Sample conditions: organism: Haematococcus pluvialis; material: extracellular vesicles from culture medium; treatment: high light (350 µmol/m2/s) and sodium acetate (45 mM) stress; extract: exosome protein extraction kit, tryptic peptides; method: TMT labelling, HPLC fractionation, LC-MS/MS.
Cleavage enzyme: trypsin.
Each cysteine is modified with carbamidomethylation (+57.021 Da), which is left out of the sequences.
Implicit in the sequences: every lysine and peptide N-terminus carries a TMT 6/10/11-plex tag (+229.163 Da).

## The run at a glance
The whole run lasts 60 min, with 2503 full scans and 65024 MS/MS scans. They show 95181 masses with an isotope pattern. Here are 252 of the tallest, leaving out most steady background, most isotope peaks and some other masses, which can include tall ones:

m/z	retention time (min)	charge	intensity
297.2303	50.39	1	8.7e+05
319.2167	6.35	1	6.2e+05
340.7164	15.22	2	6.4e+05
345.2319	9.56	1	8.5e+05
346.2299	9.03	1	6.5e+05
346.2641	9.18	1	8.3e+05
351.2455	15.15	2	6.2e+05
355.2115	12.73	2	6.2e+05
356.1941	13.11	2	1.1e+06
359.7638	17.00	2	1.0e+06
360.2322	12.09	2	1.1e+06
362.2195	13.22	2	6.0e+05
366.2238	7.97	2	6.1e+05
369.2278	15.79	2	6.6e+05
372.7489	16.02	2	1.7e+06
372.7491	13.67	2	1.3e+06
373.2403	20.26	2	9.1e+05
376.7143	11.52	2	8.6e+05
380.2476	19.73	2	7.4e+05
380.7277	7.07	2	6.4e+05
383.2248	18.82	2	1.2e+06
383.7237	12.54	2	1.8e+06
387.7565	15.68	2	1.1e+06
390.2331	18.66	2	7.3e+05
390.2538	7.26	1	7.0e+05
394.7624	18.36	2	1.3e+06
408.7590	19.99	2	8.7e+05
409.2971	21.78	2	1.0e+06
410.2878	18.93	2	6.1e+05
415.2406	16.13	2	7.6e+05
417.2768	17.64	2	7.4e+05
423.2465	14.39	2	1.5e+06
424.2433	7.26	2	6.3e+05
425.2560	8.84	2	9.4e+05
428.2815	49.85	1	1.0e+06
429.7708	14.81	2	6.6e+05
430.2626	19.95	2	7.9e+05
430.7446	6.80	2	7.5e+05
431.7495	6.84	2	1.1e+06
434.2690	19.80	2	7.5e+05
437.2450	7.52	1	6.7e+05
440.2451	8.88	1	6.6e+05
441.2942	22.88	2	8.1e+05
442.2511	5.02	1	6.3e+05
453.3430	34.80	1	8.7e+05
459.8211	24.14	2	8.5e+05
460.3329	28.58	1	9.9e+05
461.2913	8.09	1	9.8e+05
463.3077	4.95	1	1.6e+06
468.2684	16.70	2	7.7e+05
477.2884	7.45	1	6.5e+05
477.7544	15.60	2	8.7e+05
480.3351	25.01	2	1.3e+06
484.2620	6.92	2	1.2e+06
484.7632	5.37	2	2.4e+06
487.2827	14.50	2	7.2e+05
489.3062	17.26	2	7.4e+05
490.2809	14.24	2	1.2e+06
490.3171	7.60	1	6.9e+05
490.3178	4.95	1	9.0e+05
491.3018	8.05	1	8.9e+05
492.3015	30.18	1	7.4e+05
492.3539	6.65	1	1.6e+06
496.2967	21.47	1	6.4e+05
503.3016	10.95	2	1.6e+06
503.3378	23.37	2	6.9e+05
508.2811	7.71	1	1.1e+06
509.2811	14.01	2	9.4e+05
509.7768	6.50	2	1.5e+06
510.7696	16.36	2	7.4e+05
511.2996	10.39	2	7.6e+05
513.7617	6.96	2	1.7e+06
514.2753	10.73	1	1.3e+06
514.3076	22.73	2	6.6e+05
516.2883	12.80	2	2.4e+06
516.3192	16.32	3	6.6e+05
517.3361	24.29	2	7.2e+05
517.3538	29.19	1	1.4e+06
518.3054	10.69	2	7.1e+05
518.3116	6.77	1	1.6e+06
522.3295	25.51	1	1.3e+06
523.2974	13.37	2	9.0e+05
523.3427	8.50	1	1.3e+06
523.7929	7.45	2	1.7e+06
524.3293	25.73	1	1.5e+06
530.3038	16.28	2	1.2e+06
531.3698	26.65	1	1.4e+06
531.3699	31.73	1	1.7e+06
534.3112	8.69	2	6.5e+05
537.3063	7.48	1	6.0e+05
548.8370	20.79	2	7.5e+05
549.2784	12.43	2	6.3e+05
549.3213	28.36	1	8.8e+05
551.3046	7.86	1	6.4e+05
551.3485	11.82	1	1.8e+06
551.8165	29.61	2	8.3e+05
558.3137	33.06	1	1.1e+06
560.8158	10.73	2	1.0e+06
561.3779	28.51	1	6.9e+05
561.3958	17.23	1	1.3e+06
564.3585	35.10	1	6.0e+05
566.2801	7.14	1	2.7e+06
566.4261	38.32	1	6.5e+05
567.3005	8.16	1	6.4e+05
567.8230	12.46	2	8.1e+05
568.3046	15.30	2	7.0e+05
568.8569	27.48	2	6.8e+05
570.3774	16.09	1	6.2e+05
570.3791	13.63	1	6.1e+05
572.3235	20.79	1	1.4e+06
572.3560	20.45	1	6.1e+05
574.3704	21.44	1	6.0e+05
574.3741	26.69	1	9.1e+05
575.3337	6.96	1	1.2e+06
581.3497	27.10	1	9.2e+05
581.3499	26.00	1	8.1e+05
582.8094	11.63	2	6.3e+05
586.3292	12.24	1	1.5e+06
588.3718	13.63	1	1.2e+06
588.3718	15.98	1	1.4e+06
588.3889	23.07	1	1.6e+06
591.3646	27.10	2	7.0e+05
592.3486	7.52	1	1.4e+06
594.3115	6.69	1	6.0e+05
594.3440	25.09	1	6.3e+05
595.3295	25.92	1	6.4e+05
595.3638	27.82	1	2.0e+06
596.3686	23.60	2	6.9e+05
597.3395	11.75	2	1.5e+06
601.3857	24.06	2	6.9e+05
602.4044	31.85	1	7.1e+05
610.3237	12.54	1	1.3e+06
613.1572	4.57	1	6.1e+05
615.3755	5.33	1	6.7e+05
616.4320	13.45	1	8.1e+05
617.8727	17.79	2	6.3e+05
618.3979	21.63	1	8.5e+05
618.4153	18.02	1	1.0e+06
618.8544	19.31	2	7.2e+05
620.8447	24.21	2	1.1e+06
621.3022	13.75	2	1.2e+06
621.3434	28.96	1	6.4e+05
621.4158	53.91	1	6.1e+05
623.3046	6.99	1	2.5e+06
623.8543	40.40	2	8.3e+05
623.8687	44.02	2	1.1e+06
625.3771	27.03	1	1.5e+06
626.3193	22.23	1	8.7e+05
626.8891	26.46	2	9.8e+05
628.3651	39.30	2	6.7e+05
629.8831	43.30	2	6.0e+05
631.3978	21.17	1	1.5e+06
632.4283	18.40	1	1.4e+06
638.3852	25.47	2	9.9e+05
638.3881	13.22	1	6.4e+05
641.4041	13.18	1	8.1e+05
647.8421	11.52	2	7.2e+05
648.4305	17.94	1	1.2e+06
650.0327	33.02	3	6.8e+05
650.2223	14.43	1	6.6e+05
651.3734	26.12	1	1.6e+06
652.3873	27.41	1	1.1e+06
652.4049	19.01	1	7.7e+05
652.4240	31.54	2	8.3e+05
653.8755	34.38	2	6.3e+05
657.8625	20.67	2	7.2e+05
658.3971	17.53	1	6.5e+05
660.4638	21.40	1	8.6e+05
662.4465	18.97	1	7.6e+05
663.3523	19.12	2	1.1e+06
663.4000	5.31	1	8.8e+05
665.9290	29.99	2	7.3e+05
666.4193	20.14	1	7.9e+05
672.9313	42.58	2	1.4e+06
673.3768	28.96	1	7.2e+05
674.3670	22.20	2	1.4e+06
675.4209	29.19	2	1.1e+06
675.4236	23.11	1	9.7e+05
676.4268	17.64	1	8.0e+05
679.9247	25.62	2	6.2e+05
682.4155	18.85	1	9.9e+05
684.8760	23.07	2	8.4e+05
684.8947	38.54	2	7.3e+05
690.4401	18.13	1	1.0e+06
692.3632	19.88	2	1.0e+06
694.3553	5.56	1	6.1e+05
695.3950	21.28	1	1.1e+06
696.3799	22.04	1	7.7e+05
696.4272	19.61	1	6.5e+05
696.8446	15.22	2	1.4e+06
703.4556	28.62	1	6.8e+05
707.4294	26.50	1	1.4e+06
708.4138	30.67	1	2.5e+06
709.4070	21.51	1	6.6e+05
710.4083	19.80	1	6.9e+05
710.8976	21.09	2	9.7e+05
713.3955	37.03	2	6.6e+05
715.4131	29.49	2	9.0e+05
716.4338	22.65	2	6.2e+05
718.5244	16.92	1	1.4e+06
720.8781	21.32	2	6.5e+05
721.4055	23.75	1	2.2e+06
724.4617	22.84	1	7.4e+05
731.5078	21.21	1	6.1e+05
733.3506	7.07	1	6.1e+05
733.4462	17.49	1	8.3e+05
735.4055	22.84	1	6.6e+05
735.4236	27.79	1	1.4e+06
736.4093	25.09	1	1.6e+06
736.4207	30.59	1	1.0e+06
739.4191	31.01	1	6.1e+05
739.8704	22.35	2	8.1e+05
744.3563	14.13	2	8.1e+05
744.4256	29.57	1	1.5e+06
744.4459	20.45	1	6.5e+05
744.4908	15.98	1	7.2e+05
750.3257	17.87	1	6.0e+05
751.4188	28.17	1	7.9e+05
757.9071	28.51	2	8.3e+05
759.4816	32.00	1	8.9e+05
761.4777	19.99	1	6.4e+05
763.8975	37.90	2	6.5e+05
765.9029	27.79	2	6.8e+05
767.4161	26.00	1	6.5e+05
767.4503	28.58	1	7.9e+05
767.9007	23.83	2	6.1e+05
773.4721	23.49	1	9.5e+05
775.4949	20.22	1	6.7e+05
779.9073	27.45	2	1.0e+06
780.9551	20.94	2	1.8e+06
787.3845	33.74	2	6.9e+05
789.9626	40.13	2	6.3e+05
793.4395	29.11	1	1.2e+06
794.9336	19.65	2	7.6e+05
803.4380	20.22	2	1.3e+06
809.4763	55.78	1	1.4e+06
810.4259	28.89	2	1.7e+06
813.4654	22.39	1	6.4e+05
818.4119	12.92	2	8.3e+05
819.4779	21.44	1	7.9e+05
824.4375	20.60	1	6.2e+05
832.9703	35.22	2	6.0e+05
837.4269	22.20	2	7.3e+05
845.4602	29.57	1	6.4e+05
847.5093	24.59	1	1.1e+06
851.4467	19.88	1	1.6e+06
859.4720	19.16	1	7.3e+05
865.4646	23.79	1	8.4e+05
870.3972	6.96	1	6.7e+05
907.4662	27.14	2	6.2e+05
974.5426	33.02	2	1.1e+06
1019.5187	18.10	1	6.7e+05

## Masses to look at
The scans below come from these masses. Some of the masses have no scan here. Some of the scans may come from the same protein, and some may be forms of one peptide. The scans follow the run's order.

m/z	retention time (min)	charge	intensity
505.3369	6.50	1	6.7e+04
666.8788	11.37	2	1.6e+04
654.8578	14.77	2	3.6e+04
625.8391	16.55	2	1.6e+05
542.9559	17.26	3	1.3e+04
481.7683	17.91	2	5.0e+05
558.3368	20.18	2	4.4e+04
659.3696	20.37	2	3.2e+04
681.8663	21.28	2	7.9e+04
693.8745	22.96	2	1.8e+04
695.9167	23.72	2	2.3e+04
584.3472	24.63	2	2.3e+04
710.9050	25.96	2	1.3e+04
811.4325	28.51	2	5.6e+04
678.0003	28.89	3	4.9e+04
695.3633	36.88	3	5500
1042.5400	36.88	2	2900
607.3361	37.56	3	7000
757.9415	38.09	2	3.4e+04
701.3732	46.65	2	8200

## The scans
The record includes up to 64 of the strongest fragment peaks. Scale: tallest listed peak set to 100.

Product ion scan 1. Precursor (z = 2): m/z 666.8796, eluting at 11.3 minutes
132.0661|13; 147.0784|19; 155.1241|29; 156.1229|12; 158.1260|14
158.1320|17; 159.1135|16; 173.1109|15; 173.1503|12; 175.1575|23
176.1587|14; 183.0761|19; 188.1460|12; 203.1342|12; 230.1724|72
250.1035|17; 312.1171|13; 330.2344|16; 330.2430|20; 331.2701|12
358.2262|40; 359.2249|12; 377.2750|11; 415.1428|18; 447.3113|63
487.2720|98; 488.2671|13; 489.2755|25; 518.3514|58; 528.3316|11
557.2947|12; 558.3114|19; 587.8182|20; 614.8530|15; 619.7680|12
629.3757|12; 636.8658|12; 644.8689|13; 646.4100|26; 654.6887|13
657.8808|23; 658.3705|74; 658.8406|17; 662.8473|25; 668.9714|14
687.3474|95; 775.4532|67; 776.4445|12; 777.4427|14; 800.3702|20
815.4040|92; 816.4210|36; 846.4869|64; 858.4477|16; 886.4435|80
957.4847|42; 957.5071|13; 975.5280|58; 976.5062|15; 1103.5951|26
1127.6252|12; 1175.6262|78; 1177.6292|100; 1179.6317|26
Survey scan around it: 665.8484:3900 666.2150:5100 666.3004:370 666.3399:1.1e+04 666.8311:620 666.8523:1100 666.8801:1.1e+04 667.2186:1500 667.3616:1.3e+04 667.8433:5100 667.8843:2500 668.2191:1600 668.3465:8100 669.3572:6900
Ions assigned: 487.2720 b2+ | 687.3474 b4+ | 815.4040 b5+ | 886.4435 b6+ | 658.3705 parent-NH3++ | 775.4532 y5+ | 846.4869 y6+ | 447.3113 y2+ | 518.3514 y3+ | 975.5280 y7+ | 957.4847 b7+ | 358.2262 b1+ | 646.4100 y4+ | 657.8808 parent-H2O++ | 558.3114 b3+ | 858.4477 a6+ | 330.2344 a1+ | 488.2671 y7++ | 957.5071 y7-H2O+ | 629.3757 y4-NH3+
Assignment: QEAEQAAK [very likely, 95%]

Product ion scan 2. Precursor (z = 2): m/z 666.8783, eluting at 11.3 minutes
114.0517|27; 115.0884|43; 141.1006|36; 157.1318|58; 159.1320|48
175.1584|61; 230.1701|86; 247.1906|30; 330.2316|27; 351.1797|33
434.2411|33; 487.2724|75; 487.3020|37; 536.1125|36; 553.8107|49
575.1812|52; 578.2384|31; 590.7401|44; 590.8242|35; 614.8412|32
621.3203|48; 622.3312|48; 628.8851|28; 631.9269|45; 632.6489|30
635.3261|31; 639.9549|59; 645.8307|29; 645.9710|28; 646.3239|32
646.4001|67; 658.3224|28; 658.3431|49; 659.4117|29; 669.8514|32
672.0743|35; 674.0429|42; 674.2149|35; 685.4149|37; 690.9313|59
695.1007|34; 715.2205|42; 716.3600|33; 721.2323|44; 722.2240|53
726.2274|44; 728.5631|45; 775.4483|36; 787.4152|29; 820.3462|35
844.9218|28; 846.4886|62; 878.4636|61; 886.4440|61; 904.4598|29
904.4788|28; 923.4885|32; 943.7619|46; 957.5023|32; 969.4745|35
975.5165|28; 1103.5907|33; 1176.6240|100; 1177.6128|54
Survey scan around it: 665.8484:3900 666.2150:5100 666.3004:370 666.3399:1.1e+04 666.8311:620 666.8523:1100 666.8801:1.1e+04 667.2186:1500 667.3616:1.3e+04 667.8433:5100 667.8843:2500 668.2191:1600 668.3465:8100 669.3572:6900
Same precursor as scan 1 and at about the same time. Recurring here: scan 1's b2+, b6+, b7+, y4+, y5+, y6+ and y7+.
Ions assigned: 230.1701 whole tag | 487.2724 b2+ | 646.4001 y4+ | 846.4886 y6+ | 886.4440 b6+ | 775.4483 y5+ | 957.5023 b7+ | 975.5165 y7+ | 330.2316 a1+
Assignment: QEAEQAAK [likely, 70%]; or none of these [long shot, 30%]

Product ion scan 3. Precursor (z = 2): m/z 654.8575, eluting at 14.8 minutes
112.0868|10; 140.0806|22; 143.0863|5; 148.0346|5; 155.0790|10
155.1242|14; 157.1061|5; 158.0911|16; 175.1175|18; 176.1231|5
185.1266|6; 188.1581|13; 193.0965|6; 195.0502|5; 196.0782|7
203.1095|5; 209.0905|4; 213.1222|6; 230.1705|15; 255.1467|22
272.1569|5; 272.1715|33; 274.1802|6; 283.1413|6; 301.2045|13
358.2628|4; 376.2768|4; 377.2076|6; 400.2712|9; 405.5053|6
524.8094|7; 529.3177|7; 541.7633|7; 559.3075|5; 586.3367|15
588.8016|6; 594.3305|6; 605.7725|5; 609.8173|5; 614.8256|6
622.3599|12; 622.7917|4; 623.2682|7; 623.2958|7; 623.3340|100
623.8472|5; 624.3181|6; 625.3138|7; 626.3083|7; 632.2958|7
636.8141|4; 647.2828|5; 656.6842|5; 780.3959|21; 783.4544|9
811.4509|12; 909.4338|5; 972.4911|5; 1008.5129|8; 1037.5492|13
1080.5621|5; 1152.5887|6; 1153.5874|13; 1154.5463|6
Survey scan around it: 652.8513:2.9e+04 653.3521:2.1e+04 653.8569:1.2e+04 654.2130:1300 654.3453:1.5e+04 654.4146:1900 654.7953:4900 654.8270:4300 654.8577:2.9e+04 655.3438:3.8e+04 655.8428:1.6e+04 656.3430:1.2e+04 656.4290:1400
Ions assigned: 272.1715 y2+ | 255.1467 y2-NH3+ | 780.3959 y7+ | 175.1175 y1+ | 158.0911 y1-NH3+ | 230.1705 whole tag | 586.3367 b4+ | 301.2045 b1+ | 1037.5492 b8+ | 811.4509 b6+ | 112.0868 Imm-R-NH3 | 400.2712 b2+ | 783.4544 a6+ | 1008.5129 y9+ | 529.3177 b3+ | 283.1413 int(GPQ) | 909.4338 y8+ | 176.1231 y1+ isotope | 157.1061 y1-H2O+
Assignment: AVEGPQPEPR [near certain, 99%]

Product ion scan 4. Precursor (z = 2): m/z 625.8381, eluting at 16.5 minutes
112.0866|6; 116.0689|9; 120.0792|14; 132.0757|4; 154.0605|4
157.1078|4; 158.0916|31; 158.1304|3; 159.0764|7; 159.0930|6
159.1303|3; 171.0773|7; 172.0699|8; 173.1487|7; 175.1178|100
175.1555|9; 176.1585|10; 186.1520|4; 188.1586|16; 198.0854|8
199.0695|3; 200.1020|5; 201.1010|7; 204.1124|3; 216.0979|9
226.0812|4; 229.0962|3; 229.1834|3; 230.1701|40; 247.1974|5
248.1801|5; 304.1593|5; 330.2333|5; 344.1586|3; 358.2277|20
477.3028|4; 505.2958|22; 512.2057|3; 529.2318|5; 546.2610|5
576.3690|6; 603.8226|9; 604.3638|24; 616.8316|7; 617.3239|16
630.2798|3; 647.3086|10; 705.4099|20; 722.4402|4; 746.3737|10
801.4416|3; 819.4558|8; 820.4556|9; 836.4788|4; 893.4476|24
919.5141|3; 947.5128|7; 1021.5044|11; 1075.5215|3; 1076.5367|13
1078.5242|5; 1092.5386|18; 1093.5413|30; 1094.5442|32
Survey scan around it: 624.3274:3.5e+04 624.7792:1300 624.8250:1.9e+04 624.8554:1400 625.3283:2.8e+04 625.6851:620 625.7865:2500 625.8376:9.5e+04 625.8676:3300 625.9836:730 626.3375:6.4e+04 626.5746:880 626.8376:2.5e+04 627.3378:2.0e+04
Ions assigned: 175.1178 y1+ | 230.1701 whole tag | 158.0916 y1-NH3+ | 893.4476 y7+ | 604.3638 b3+ | 505.2958 b2+ | 705.4099 b4+ | 358.2277 b1+ | 617.3239 parent-NH3++ | 120.0792 Imm-F | 647.3086 y5+ | 746.3737 y6+ | 216.0979 int(TN) | 819.4558 b5+ | 198.0854 int(TN-H2O) | 947.5128 b6+ | 616.8316 parent-H2O++ | 576.3690 a3+ | 159.0930 y1-NH3+ isotope | 112.0866 Imm-R-NH3 | 330.2333 a1+ | 529.2318 y4-NH3+ | 304.1593 y2+ | 546.2610 y4+ | 157.1078 y1-H2O+ | 477.3028 a2+ | 801.4416 b5-H2O+ | 919.5141 a6+ | 630.2798 y5-NH3+
Assignment: QFVTNQER [near certain, 99%]

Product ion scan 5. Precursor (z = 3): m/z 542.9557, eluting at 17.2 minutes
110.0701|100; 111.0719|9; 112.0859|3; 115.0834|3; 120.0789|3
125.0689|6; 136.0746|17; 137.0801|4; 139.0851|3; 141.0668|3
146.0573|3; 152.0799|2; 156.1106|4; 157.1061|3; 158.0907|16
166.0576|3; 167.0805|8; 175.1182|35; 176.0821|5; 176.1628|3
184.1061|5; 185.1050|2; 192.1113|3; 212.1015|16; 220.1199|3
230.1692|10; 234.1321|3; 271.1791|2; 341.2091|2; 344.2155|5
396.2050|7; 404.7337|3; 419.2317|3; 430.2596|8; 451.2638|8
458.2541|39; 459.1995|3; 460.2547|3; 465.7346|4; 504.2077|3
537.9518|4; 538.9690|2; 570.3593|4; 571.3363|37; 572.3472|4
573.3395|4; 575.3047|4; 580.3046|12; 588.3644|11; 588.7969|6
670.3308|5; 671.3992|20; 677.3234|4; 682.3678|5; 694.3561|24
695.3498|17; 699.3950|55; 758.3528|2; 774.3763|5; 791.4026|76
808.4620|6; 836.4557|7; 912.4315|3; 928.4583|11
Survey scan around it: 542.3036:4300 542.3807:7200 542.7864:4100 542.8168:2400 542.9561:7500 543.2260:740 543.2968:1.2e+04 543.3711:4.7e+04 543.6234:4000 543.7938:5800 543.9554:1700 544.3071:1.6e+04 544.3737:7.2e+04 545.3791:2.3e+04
Ions assigned: 110.0701 Imm-H | 791.4026 y6+ | 699.3950 b4+ | 458.2541 b2+ | 571.3363 b3+ | 175.1182 y1+ | 694.3561 y5+ | 671.3992 a4+ | 136.0746 Imm-Y | 158.0907 y1-NH3+ | 212.1015 int(PN) | 580.3046 y4+ | 928.4583 y7+ | 230.1692 whole tag | 111.0719 Imm-H isotope | 430.2596 a2+ | 451.2638 y3+ | 836.4557 b5+ | 396.2050 y6++ | 588.7969 b8++ | 808.4620 a5+ | 670.3308 b9++ | 774.3763 y6-NH3+ | 344.2155 b1+ | 682.3678 b4-NH3+ | 184.1061 int(PN-CO) | 677.3234 y5-NH3+ | 137.0801 Imm-Y isotope | 504.2077 int(PNEY) | 157.1061 y1-H2O+ | 112.0859 Imm-R-NH3 | 271.1791 y2-NH3+
Assignment: NNLQHPNEYIR [near certain, 99%]

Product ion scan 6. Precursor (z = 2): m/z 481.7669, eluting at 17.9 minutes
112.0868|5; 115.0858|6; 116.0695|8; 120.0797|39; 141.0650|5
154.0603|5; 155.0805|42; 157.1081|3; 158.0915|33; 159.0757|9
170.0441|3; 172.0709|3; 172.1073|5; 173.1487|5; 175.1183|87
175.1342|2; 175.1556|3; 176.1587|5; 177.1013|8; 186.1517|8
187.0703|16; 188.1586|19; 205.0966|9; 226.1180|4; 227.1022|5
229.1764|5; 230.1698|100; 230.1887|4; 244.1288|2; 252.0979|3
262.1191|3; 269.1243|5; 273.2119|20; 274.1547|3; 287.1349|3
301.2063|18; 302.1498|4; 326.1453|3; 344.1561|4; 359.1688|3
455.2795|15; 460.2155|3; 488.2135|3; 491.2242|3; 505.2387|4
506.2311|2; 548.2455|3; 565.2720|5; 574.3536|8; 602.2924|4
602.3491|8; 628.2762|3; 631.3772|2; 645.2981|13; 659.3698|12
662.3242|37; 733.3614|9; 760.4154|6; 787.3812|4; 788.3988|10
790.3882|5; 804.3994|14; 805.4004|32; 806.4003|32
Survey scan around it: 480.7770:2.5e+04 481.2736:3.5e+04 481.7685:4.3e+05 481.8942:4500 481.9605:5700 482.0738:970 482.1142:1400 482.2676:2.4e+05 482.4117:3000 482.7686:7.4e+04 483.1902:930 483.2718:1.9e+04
Ions assigned: 230.1698 whole tag | 175.1183 y1+ | 155.0805 int(PG) | 120.0797 Imm-F | 662.3242 y6+ | 158.0915 y1-NH3+ | 273.2119 a1+ | 301.2063 b1+ | 187.0703 int(GE) | 455.2795 b3+ | 645.2981 y6-NH3+ | 659.3698 b5+ | 159.0757 int(GE-CO) | 205.0966 int(GF) | 602.3491 b4+ | 574.3536 a4+ | 177.1013 int(GF-CO) | 112.0868 Imm-R-NH3 | 565.2720 y5+ | 302.1498 int(PGF) | 344.1561 y3-NH3+ | 488.2135 int(PGFGE) | 262.1191 int(GFG) | 491.2242 y4-NH3+ | 359.1688 int(PGFG) | 287.1349 y2-NH3+ | 157.1081 y1-H2O+ | 548.2455 y5-NH3+ | 631.3772 a5+
Assignment: APGFGER [near certain, 99%]

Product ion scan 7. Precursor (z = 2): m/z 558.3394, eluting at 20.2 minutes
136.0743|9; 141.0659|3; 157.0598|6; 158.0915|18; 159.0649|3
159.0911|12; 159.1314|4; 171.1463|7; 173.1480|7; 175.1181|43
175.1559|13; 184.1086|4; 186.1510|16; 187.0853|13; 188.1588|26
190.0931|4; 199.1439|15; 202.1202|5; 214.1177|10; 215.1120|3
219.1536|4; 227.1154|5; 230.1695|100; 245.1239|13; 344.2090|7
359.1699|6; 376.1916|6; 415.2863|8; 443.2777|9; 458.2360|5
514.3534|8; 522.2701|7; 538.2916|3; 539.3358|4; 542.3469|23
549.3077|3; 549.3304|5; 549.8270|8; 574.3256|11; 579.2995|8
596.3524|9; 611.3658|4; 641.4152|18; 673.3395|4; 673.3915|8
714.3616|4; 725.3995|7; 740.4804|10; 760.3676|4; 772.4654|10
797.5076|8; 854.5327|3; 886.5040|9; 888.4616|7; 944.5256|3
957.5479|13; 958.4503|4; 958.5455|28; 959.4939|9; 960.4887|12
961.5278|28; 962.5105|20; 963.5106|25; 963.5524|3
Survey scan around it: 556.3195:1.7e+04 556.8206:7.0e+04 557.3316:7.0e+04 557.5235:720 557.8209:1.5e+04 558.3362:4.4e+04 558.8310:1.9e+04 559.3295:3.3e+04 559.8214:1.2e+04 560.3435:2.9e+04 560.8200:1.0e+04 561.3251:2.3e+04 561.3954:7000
Ions assigned: 230.1695 whole tag | 175.1181 y1+ | 542.3469 b3+ | 641.4152 b4+ | 158.0915 y1-NH3+ | 245.1239 y2-NH3+ | 574.3256 y6+ | 740.4804 b5+ | 772.4654 y8+ | 214.1177 int(VGG) | 443.2777 b2+ | 549.8270 parent-NH3++ | 673.3915 y7+ | 415.2863 a2+ | 514.3534 a3+ | 797.5076 b6+ | 344.2090 b1+ | 359.1699 y4-NH3+ | 376.1916 y4+ | 549.3304 parent-H2O++ | 458.2360 y5-NH3+ | 854.5327 b7+
Assignment: NVVVVGGSR [near certain, 99%]

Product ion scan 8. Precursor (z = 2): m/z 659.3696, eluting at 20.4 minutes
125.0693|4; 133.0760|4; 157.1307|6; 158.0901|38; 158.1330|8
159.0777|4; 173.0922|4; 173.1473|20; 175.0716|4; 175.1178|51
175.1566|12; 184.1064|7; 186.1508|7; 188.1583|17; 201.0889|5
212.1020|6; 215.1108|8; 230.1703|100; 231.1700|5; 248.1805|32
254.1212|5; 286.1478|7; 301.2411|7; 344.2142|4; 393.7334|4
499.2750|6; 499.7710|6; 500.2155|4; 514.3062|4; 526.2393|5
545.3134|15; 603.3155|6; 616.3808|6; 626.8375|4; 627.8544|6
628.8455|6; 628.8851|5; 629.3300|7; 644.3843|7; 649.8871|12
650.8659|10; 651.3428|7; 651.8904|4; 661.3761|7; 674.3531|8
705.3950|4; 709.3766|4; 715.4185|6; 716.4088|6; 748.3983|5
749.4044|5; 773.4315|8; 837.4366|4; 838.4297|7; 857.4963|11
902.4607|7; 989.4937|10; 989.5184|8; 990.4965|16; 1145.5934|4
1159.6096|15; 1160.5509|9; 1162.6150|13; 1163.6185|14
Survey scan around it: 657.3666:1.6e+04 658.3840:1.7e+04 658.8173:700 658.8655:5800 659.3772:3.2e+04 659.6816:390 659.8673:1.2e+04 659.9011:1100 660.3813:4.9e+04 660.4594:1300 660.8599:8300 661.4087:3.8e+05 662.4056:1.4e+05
Ions assigned: 230.1703 whole tag | 175.1178 y1+ | 158.0901 y1-NH3+ | 545.3134 b3+ | 857.4963 b7+ | 650.8659 parent-NH3++ | 989.4937 y11+ | 215.1108 y2-NH3+ | 674.3531 y8+ | 773.4315 y9+ | 301.2411 a1+ | 286.1478 y3-NH3+ | 902.4607 y10+ | 644.3843 b4+ | 715.4185 b5+ | 616.3808 a4+ | 603.3155 y7+
Assignment: VSEVAAASAAGR [near certain, 99%]

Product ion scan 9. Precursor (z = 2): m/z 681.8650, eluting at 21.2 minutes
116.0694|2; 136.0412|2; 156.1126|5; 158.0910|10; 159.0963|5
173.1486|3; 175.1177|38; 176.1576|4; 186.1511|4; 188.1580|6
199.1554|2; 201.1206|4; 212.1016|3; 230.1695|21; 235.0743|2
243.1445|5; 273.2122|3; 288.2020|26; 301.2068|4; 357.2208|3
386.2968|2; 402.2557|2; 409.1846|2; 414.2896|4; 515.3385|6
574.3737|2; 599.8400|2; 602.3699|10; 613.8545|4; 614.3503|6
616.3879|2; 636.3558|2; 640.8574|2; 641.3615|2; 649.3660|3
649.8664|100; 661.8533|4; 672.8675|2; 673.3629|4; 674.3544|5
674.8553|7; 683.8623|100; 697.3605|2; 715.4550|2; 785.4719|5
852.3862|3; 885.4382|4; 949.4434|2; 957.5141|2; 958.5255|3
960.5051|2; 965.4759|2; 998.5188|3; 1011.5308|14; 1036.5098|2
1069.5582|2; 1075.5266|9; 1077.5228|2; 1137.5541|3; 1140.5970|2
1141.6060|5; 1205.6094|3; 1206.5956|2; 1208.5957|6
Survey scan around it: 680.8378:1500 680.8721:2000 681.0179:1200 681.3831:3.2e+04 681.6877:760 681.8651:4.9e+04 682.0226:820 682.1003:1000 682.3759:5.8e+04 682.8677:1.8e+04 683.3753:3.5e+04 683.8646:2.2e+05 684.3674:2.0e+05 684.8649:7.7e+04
Ions assigned: 649.8664 parent-CH4SO++ | 175.1177 y1+ | 288.2020 y2+ | 230.1695 whole tag | 1011.5308 b8-CH4SO+ | 602.3699 b4+ | 158.0910 y1-NH3+ | 1075.5266 b8+ | 515.3385 b3+ | 301.2068 b1+ | 414.2896 b2+ | 885.4382 y8-CH4SO+ | 998.5188 y9-CH4SO+ | 273.2122 a1+ | 949.4434 y8+ | 697.3605 y6-CH4SO+ | 960.5051 b7+ | 574.3737 a4+ | 386.2968 a2+
Assignment: ALTSPNM[+15.9949]DIR [near certain, 99%]

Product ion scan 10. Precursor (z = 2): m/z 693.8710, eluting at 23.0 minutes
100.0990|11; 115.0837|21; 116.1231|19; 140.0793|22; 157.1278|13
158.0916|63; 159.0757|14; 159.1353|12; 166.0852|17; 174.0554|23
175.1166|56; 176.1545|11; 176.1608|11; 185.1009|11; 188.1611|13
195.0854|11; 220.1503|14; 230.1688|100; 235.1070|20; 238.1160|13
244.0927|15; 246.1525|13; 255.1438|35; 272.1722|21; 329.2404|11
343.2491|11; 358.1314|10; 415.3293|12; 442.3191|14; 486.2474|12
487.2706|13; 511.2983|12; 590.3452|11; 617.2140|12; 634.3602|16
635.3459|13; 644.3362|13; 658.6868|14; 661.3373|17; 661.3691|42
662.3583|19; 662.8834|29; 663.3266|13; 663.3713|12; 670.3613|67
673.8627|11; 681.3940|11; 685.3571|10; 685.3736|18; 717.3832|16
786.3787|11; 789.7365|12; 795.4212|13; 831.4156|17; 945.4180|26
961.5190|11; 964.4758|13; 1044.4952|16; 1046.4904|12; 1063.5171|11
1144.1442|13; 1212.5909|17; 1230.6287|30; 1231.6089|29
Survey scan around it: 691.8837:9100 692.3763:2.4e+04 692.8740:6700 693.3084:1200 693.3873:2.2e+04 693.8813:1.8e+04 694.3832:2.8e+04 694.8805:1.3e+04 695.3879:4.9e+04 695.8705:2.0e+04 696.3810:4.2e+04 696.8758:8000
Ions assigned: 230.1688 whole tag | 670.3613 y7+ | 158.0916 y1-NH3+ | 175.1166 y1+ | 255.1438 y2-NH3+ | 945.4180 y9+ | 272.1722 y2+ | 831.4156 b6+ | 1044.4952 y10+ | 717.3832 b4+ | 442.3191 b2+ | 343.2491 b1+ | 685.3571 parent-NH3++
Assignment: LVCDGGQGVPR [likely, 75%]; or none of these [long shot, 25%]

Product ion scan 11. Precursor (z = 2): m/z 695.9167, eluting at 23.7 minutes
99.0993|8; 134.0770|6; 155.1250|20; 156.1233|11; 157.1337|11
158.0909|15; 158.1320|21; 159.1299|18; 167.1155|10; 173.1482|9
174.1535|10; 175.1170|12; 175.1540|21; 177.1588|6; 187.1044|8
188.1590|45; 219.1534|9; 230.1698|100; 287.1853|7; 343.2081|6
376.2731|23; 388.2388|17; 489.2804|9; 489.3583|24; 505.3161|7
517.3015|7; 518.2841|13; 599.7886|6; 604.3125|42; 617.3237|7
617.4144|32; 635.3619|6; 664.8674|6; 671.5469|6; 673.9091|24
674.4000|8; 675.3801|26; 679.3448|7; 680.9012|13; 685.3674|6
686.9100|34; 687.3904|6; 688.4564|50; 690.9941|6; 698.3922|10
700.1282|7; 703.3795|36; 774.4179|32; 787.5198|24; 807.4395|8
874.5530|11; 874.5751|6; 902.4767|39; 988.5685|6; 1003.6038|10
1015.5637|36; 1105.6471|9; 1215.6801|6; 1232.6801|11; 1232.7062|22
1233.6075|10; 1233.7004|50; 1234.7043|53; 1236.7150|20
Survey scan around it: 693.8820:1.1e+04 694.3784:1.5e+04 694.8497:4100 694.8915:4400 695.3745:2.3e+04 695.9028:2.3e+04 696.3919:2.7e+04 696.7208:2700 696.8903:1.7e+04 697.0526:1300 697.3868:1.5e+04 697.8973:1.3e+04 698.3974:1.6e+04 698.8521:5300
Ions assigned: 230.1698 whole tag | 688.4564 y4+ | 604.3125 b4+ | 902.4767 b7+ | 703.3795 b5+ | 1015.5637 b8+ | 686.9100 parent-H2O++ | 774.4179 b6+ | 617.4144 y3+ | 787.5198 y5+ | 489.3583 y2+ | 376.2731 y1+ | 388.2388 b2+ | 874.5530 y6+ | 1003.6038 y7+ | 489.2804 a3+ | 685.3674 b5-H2O+
Assignment: GTESVAQIK [near certain, 98%]

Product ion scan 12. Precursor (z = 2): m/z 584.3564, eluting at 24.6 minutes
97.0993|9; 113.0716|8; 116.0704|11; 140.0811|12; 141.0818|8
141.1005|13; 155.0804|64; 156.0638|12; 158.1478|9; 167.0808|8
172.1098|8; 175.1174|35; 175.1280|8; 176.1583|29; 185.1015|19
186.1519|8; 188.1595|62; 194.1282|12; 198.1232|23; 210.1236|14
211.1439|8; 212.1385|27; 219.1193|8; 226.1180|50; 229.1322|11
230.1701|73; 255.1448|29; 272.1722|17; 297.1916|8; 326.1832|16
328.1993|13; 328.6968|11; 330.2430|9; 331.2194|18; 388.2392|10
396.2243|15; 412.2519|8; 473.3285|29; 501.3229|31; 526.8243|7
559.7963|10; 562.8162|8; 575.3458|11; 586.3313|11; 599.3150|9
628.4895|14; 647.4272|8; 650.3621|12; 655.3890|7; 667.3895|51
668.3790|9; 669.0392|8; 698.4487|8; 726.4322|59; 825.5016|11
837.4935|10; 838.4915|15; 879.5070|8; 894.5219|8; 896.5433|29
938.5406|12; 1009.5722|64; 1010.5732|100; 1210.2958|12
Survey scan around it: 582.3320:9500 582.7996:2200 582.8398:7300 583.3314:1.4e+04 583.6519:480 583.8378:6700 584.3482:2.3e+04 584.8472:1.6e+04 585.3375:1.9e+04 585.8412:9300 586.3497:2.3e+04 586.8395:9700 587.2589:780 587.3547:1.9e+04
Ions assigned: 230.1701 whole tag | 726.4322 b6+ | 667.3895 y7+ | 226.1180 int(PGA) | 175.1174 y1+ | 501.3229 b3+ | 473.3285 a3+ | 896.5433 b8+ | 255.1448 y2-NH3+ | 331.2194 b1+ | 272.1722 y2+ | 326.1832 y3-NH3+ | 396.2243 int(PGAVA) | 650.3621 y7-NH3+ | 825.5016 b7+ | 575.3458 parent-H2O++ | 837.4935 y9+ | 388.2392 b2+ | 655.3890 b5+
Assignment: TGLPGAVAPR [near certain, 99%]

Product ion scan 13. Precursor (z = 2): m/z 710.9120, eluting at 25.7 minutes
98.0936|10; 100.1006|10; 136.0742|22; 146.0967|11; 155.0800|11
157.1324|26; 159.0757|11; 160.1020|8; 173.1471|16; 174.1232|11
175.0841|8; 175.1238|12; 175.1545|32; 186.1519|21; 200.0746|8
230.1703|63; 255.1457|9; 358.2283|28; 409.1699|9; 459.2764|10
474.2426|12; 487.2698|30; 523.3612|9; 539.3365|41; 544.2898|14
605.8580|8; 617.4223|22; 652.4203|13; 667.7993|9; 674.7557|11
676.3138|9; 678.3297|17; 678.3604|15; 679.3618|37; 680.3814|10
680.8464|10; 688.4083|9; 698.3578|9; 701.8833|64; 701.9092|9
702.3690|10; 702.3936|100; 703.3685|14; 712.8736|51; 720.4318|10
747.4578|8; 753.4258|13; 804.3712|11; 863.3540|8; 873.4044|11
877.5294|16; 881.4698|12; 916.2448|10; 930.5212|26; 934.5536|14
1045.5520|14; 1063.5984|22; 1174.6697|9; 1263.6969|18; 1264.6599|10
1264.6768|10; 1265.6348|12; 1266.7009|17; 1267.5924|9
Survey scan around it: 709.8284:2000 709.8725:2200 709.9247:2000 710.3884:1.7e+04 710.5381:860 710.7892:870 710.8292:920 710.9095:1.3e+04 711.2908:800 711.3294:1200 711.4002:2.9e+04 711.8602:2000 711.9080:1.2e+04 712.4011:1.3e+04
Ions assigned: 702.3936 parent-NH3++ | 230.1703 whole tag | 539.3365 y2+ | 487.2698 b2+ | 358.2283 b1+ | 136.0742 Imm-Y | 1063.5984 y8+ | 877.5294 y6+ | 934.5536 y7+ | 544.2898 b3+ | 1045.5520 b8+ | 652.4203 y3+ | 459.2764 a2+ | 698.3578 b5+ | 701.9092 parent-H2O++
Assignment: QEGPGALYK [near certain, 99%]

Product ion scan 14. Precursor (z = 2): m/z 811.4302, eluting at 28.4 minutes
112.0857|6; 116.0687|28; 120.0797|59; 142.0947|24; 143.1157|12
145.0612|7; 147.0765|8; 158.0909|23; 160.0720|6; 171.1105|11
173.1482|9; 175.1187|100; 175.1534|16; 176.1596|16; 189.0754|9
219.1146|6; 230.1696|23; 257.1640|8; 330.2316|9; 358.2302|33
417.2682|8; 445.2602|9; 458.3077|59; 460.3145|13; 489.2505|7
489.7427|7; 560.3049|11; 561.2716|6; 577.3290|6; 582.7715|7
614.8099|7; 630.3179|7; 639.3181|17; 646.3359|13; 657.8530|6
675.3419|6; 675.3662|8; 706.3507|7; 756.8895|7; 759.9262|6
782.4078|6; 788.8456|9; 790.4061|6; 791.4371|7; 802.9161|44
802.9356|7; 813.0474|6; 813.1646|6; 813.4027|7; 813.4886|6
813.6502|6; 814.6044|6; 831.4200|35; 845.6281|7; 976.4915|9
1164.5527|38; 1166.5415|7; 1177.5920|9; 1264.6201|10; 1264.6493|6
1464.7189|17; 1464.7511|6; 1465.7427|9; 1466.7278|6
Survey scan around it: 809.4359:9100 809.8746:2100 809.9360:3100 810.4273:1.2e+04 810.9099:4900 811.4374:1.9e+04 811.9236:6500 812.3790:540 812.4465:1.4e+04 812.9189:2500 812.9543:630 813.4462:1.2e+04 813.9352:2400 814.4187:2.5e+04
Ions assigned: 175.1187 y1+ | 120.0797 Imm-F | 458.3077 y4+ | 802.9161 parent-NH3++ | 1164.5527 b10+ | 831.4200 b7+ | 358.2302 b1+ | 158.0909 y1-NH3+ | 230.1696 whole tag | 646.3359 b5+ | 1264.6201 y13+ | 330.2316 a1+ | 1177.5920 y12+ | 445.2602 b2+ | 257.1640 y2-NH3+ | 417.2682 a2+ | 145.0612 int(SG) | 813.4027 b7-H2O+ | 791.4371 y7+ | 219.1146 int(FA) | 112.0857 Imm-R-NH3
Assignment: QSGGSGQFADLAVR [very likely, 90%]

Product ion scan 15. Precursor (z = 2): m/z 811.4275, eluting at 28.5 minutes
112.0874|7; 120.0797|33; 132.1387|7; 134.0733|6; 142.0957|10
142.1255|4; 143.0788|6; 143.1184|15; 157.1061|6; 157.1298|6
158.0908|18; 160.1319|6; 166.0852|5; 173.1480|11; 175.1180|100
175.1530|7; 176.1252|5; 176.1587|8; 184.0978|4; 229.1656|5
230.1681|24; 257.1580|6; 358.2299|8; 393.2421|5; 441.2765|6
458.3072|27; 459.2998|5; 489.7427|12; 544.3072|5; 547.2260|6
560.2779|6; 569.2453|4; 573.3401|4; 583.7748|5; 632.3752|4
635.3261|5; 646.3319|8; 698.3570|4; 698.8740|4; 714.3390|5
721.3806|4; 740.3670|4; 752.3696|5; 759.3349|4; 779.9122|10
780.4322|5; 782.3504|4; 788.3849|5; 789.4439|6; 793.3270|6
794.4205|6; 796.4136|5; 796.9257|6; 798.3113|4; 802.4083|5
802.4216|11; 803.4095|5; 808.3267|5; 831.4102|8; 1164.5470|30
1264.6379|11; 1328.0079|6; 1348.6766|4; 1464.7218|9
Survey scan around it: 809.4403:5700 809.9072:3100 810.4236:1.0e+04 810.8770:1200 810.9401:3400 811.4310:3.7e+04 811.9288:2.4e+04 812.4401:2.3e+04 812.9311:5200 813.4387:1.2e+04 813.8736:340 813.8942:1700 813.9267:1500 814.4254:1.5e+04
Same precursor as scan 14 and at about the same time. Recurring here: scan 14's b1+, b5+, b7+, b10+, y1+, y4+ and y13+.
Ions assigned: 175.1180 y1+ | 120.0797 Imm-F | 1164.5470 b10+ | 458.3072 y4+ | 230.1681 whole tag | 158.0908 y1-NH3+ | 1264.6379 y13+ | 802.4216 parent-H2O++ | 358.2299 b1+ | 831.4102 b7+ | 646.3319 b5+ | 112.0874 Imm-R-NH3 | 441.2765 y4-NH3+ | 257.1580 y2-NH3+ | 1348.6766 b12+ | 573.3401 y5+
Assignment: QSGGSGQFADLAVR [near certain, 99%]

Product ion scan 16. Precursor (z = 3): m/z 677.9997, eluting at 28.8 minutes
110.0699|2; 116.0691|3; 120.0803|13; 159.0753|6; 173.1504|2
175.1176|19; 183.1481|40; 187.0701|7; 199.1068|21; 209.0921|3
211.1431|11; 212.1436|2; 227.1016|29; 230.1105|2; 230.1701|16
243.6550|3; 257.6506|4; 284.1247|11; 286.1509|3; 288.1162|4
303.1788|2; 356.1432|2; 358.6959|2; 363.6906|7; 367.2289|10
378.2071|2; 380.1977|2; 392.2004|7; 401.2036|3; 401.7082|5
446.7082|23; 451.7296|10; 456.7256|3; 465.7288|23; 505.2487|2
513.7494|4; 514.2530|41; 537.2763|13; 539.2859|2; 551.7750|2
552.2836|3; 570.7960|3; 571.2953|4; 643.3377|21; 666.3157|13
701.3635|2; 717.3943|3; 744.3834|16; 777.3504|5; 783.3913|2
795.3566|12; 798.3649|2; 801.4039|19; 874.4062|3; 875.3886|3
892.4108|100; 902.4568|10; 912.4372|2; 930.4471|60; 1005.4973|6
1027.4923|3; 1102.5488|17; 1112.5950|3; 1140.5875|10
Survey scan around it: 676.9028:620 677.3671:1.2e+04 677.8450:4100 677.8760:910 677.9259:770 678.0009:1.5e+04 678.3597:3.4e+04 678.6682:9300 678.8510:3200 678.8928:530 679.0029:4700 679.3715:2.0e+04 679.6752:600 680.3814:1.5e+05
Ions assigned: 892.4108 y7+ | 930.4471 b6+ | 514.2530 b7++ | 183.1481 int(PL-CO) | 227.1016 int(EP) | 446.7082 y7++ | 465.7288 b6++ | 199.1068 int(EP-CO) | 643.3377 b3+ | 801.4039 b5+ | 175.1176 y1+ | 1102.5488 y9+ | 744.3834 b4+ | 230.1701 whole tag | 120.0803 Imm-F | 666.3157 y5+ | 537.2763 y4+ | 795.3566 y6+ | 284.1247 int(GEP) | 211.1431 int(PL) | 1140.5875 b8+ | 367.2289 b1+ | 902.4568 a6+ | 187.0701 int(GE) | 392.2004 b5-H2O++ | 363.6906 b4-H2O++ | 1005.4973 y8+ | 159.0753 int(TG) | 777.3504 y6-H2O+ | 257.6506 b2++ | 288.1162 int(ETG) | 401.2036 b5++ | 1112.5950 a8+ | 456.7256 b6-H2O++ | 875.3886 y7-NH3+ | 209.0921 int(EP-H2O) | 1027.4923 b7+ | 874.4062 y7-H2O+ | 286.1509 y2-NH3+ | 570.7960 b8++ | 303.1788 y2+ | 551.7750 y9++ | 912.4372 b6-H2O+ | 505.2487 b7-H2O++ | 356.1432 int(PEE) | 783.3913 b5-H2O+ | 110.0699 Imm-H
Assignment: HFETGEPLPEESFQR [near certain, 99%]

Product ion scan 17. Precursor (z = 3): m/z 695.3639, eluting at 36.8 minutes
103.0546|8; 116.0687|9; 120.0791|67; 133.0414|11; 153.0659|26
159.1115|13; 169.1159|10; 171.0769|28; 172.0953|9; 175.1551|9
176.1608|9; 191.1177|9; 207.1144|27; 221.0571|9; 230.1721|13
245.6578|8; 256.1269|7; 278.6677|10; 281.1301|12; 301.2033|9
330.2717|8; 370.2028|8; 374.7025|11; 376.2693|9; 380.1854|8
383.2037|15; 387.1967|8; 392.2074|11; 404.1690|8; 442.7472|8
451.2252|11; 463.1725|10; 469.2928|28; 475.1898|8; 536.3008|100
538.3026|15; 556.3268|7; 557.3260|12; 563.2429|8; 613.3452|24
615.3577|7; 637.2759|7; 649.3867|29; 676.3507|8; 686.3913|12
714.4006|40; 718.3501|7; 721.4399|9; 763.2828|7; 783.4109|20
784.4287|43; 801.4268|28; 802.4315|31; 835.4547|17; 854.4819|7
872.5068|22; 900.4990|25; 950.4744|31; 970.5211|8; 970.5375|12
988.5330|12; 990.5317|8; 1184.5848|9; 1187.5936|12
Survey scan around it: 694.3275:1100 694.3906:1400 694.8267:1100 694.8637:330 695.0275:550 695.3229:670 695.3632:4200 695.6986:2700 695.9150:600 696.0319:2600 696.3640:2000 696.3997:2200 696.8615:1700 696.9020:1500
Ions assigned: 536.3008 y2+ | 120.0791 Imm-F | 714.4006 b6+ | 950.4744 y6+ | 649.3867 y3+ | 469.2928 b3+ | 801.4268 b7+ | 900.4990 b8+ | 613.3452 b5+ | 783.4109 b7-H2O+ | 835.4547 y5+ | 133.0414 Imm-C(cam) | 1184.5848 y8+ | 376.2693 y1+ | 301.2033 b1+ | 256.1269 int(PAS) | 556.3268 b4+
Assignment: APASGTSVSFDDALCK [near certain, 99%]

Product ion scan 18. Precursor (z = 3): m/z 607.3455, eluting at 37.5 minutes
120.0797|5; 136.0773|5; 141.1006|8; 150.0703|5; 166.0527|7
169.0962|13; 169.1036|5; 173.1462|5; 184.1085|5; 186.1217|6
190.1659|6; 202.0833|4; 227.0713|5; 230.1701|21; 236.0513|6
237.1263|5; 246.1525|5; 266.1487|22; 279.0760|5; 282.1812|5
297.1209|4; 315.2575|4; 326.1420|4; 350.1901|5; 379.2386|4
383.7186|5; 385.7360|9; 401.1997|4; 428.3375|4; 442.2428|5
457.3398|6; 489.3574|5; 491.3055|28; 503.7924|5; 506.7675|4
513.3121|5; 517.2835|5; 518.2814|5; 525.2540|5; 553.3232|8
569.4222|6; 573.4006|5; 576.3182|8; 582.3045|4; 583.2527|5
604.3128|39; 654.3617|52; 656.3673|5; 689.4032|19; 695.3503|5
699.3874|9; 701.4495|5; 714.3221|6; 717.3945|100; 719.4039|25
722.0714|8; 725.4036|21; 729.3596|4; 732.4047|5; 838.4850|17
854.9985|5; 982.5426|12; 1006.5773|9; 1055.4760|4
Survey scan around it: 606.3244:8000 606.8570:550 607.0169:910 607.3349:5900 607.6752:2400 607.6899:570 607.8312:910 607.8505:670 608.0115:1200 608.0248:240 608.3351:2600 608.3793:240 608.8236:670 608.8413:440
Ions assigned: 717.3945 b5+ | 654.3617 y3+ | 604.3128 b4+ | 491.3055 y2+ | 266.1487 int(PPA) | 725.4036 y4+ | 230.1701 whole tag | 689.4032 a5+ | 838.4850 y5+ | 169.0962 int(PA) | 982.5426 b8+ | 699.3874 b5-H2O+ | 1006.5773 y7+ | 141.1006 int(PA-CO) | 576.3182 a4+ | 503.7924 y7++ | 136.0773 Imm-Y | 282.1812 int(PAL) | 246.1525 y2++ | 517.2835 b3+
Assignment: SEASLPPALAYDK [near certain, 99%]

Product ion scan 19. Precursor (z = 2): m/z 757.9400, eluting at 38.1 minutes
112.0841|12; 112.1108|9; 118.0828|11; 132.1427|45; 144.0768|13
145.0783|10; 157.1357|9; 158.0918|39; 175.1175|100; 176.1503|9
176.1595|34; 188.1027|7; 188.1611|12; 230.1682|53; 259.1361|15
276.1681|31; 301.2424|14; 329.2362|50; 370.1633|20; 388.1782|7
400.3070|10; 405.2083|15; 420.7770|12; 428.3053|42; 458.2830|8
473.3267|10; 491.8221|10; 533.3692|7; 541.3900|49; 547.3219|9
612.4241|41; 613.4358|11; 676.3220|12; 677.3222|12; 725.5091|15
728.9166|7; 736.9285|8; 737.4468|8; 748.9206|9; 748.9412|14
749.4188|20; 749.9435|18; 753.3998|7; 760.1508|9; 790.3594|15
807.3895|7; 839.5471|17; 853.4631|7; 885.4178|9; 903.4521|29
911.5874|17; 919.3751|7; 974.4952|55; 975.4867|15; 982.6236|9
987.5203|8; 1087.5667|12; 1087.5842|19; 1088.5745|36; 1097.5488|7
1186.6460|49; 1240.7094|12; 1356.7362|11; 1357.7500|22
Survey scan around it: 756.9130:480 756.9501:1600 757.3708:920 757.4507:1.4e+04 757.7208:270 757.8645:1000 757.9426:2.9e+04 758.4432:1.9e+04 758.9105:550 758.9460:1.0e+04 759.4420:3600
Ions assigned: 175.1175 y1+ | 974.4952 y9+ | 230.1682 whole tag | 329.2362 b1+ | 1186.6460 y11+ | 541.3900 b3+ | 428.3053 b2+ | 612.4241 b4+ | 158.0918 y1-NH3+ | 276.1681 y2+ | 903.4521 y8+ | 749.4188 parent-NH3++ | 839.5471 b6+ | 405.2083 y3+ | 725.5091 b5+ | 259.1361 y2-NH3+ | 790.3594 y7+ | 748.9412 parent-H2O++ | 301.2424 a1+ | 1087.5667 y10+ | 676.3220 y6+ | 400.3070 a2+ | 388.1782 y3-NH3+
Assignment: VVIALNAAEETR [near certain, 99%]

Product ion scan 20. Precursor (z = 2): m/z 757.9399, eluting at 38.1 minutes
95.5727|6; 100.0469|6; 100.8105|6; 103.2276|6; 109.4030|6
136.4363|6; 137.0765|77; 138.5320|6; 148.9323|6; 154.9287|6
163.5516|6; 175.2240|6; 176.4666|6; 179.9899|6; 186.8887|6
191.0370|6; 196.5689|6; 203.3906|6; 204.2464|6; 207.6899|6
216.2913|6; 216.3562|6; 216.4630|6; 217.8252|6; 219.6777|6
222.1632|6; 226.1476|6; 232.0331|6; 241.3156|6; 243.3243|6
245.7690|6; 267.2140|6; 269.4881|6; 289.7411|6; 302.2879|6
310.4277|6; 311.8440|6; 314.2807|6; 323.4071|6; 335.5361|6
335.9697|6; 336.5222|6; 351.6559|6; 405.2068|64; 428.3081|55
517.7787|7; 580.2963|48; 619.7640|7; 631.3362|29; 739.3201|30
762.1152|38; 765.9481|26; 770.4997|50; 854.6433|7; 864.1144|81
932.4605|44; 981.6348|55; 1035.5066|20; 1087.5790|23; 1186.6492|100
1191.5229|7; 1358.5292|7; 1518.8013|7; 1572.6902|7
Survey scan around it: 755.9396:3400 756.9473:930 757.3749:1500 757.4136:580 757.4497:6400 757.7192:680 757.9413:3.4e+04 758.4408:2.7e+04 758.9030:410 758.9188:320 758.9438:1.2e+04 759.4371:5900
Same precursor as scan 19 and at about the same time. Recurring here: scan 19's b2+, y3+, y10+ and y11+.
Ions assigned: 1186.6492 y11+ | 405.2068 y3+ | 428.3081 b2+ | 981.6348 b8+ | 1087.5790 y10+
Assignment: VVIALNAAEETR [very likely, 85%]; or none of these [long shot, 15%]

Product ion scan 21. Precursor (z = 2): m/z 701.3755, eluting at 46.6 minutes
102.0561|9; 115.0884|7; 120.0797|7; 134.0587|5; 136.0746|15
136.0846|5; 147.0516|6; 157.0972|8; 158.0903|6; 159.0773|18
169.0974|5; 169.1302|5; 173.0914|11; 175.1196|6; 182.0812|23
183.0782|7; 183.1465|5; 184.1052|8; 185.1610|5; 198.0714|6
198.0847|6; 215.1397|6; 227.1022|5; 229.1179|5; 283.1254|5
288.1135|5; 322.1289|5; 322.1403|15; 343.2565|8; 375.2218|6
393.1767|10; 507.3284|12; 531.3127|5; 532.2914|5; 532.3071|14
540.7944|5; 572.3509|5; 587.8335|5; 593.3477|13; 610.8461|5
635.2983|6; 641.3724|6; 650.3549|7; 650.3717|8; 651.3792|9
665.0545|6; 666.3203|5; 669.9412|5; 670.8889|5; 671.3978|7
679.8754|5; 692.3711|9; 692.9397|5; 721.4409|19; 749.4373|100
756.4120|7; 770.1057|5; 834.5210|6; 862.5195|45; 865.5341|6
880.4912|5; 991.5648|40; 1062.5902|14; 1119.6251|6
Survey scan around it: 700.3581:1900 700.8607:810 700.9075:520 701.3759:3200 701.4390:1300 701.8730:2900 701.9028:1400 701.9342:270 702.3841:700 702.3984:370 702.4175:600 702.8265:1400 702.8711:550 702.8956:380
Ions assigned: 749.4373 b5+ | 862.5195 b6+ | 991.5648 b7+ | 182.0812 y1+ | 721.4409 a5+ | 159.0773 int(GT) | 136.0746 Imm-Y | 322.1403 y3-H2O+ | 1062.5902 b8+ | 593.3477 b3+ | 393.1767 y4-H2O+ | 692.3711 parent-H2O++ | 102.0561 Imm-E | 157.0972 int(GV) | 343.2565 b1+ | 650.3717 b4+ | 834.5210 a6+ | 1119.6251 b9+ | 635.2983 y6-H2O+ | 283.1254 y2+
Assignment: IYSGVLEAGTY [near certain, 99%]

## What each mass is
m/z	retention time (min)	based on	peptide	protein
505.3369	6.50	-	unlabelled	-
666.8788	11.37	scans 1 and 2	QEAEQAAK	Glutaminase (A0A6A0ABA5)
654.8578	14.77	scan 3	AVEGPQPEPR	DSG1 of Homo sapiens, a contaminant
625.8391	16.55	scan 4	QFVTNQER	RuBisCO large subunit-binding protein subunit alpha (A0A699ZXN2)
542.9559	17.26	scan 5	NNLQHPNEYIR	Beta-coat protein (A0A699ZDS1)
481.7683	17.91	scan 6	APGFGER	RuBisCO large subunit-binding protein subunit alpha (A0A699ZXN2)
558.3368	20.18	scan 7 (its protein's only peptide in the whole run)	NVVVVGGSR	Uncharacterized protein (A0A699Z2E0) (rests on one peptide)
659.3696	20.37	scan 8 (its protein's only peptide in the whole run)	VSEVAAASAAGR	Zinc metalloprotease (A0A699ZEX1) (rests on one peptide)
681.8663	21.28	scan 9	ALTSPNM[+15.9949]DIR	Beta-coat protein (A0A699ZDS1)
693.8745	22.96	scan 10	LVCDGGQGVPR (uncertain)	Glutaminase (A0A6A0ABA5), if the peptide is right
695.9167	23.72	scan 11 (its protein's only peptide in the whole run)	GTESVAQIK	Dehydrogenase/reductase SDR family member 11 (A0A699Z5S5) (rests on one peptide)
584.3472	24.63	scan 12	TGLPGAVAPR	Heterogeneous nuclear ribonucleoprotein Q acidic domain-containing protein (A0A6A0A0L1)
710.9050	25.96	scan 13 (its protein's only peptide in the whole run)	QEGPGALYK	Mitochondrial carrier protein (A0A6A0ACX9) (rests on one peptide)
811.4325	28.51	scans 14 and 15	QSGGSGQFADLAVR	Elongation factor G, mitochondrial (A0A699ZCN9)
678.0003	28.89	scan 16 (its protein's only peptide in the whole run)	HFETGEPLPEESFQR	Peptidase_M3 domain-containing protein (A0A699ZV73) (rests on one peptide)
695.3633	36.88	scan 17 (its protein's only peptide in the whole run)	APASGTSVSFDDALCK	MFS domain-containing protein (A0A699YPD6) (rests on one peptide)
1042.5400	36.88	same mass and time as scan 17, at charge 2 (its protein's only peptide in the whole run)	APASGTSVSFDDALCK	MFS domain-containing protein (A0A699YPD6) (rests on one peptide)
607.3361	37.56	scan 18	SEASLPPALAYDK	RING-type E3 ubiquitin transferase (A0A699YEH9)
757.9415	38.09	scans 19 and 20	VVIALNAAEETR	RING-type E3 ubiquitin transferase (A0A699YEH9)
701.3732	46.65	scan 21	IYSGVLEAGTY	Elongation factor G, mitochondrial (A0A699ZCN9)

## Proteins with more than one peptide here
- Scans 4 and 6: 2 peptides of RuBisCO large subunit-binding protein subunit alpha (HaLaN_25499, A0A699ZXN2, Haematococcus lacustris). These scans cover residues 11-18 and 86-92 of its 110 residues.
- Scans 5 and 9: 2 peptides of Beta-coat protein (HaLaN_13936, A0A699ZDS1, Haematococcus lacustris). These scans cover residues 95-105 and 254-263 of its 751 residues.
- Scans 14, 15 and 21: 2 peptides of Elongation factor G, mitochondrial (HaLaN_13516, A0A699ZCN9, Haematococcus lacustris). These scans cover residues 445-455 and 614-627 of its 711 residues.
- Scans 18, 19 and 20: 2 peptides of RING-type E3 ubiquitin transferase (HaLaN_03459, A0A699YEH9, Haematococcus lacustris). These scans cover residues 96-107 and 114-126 of its 323 residues.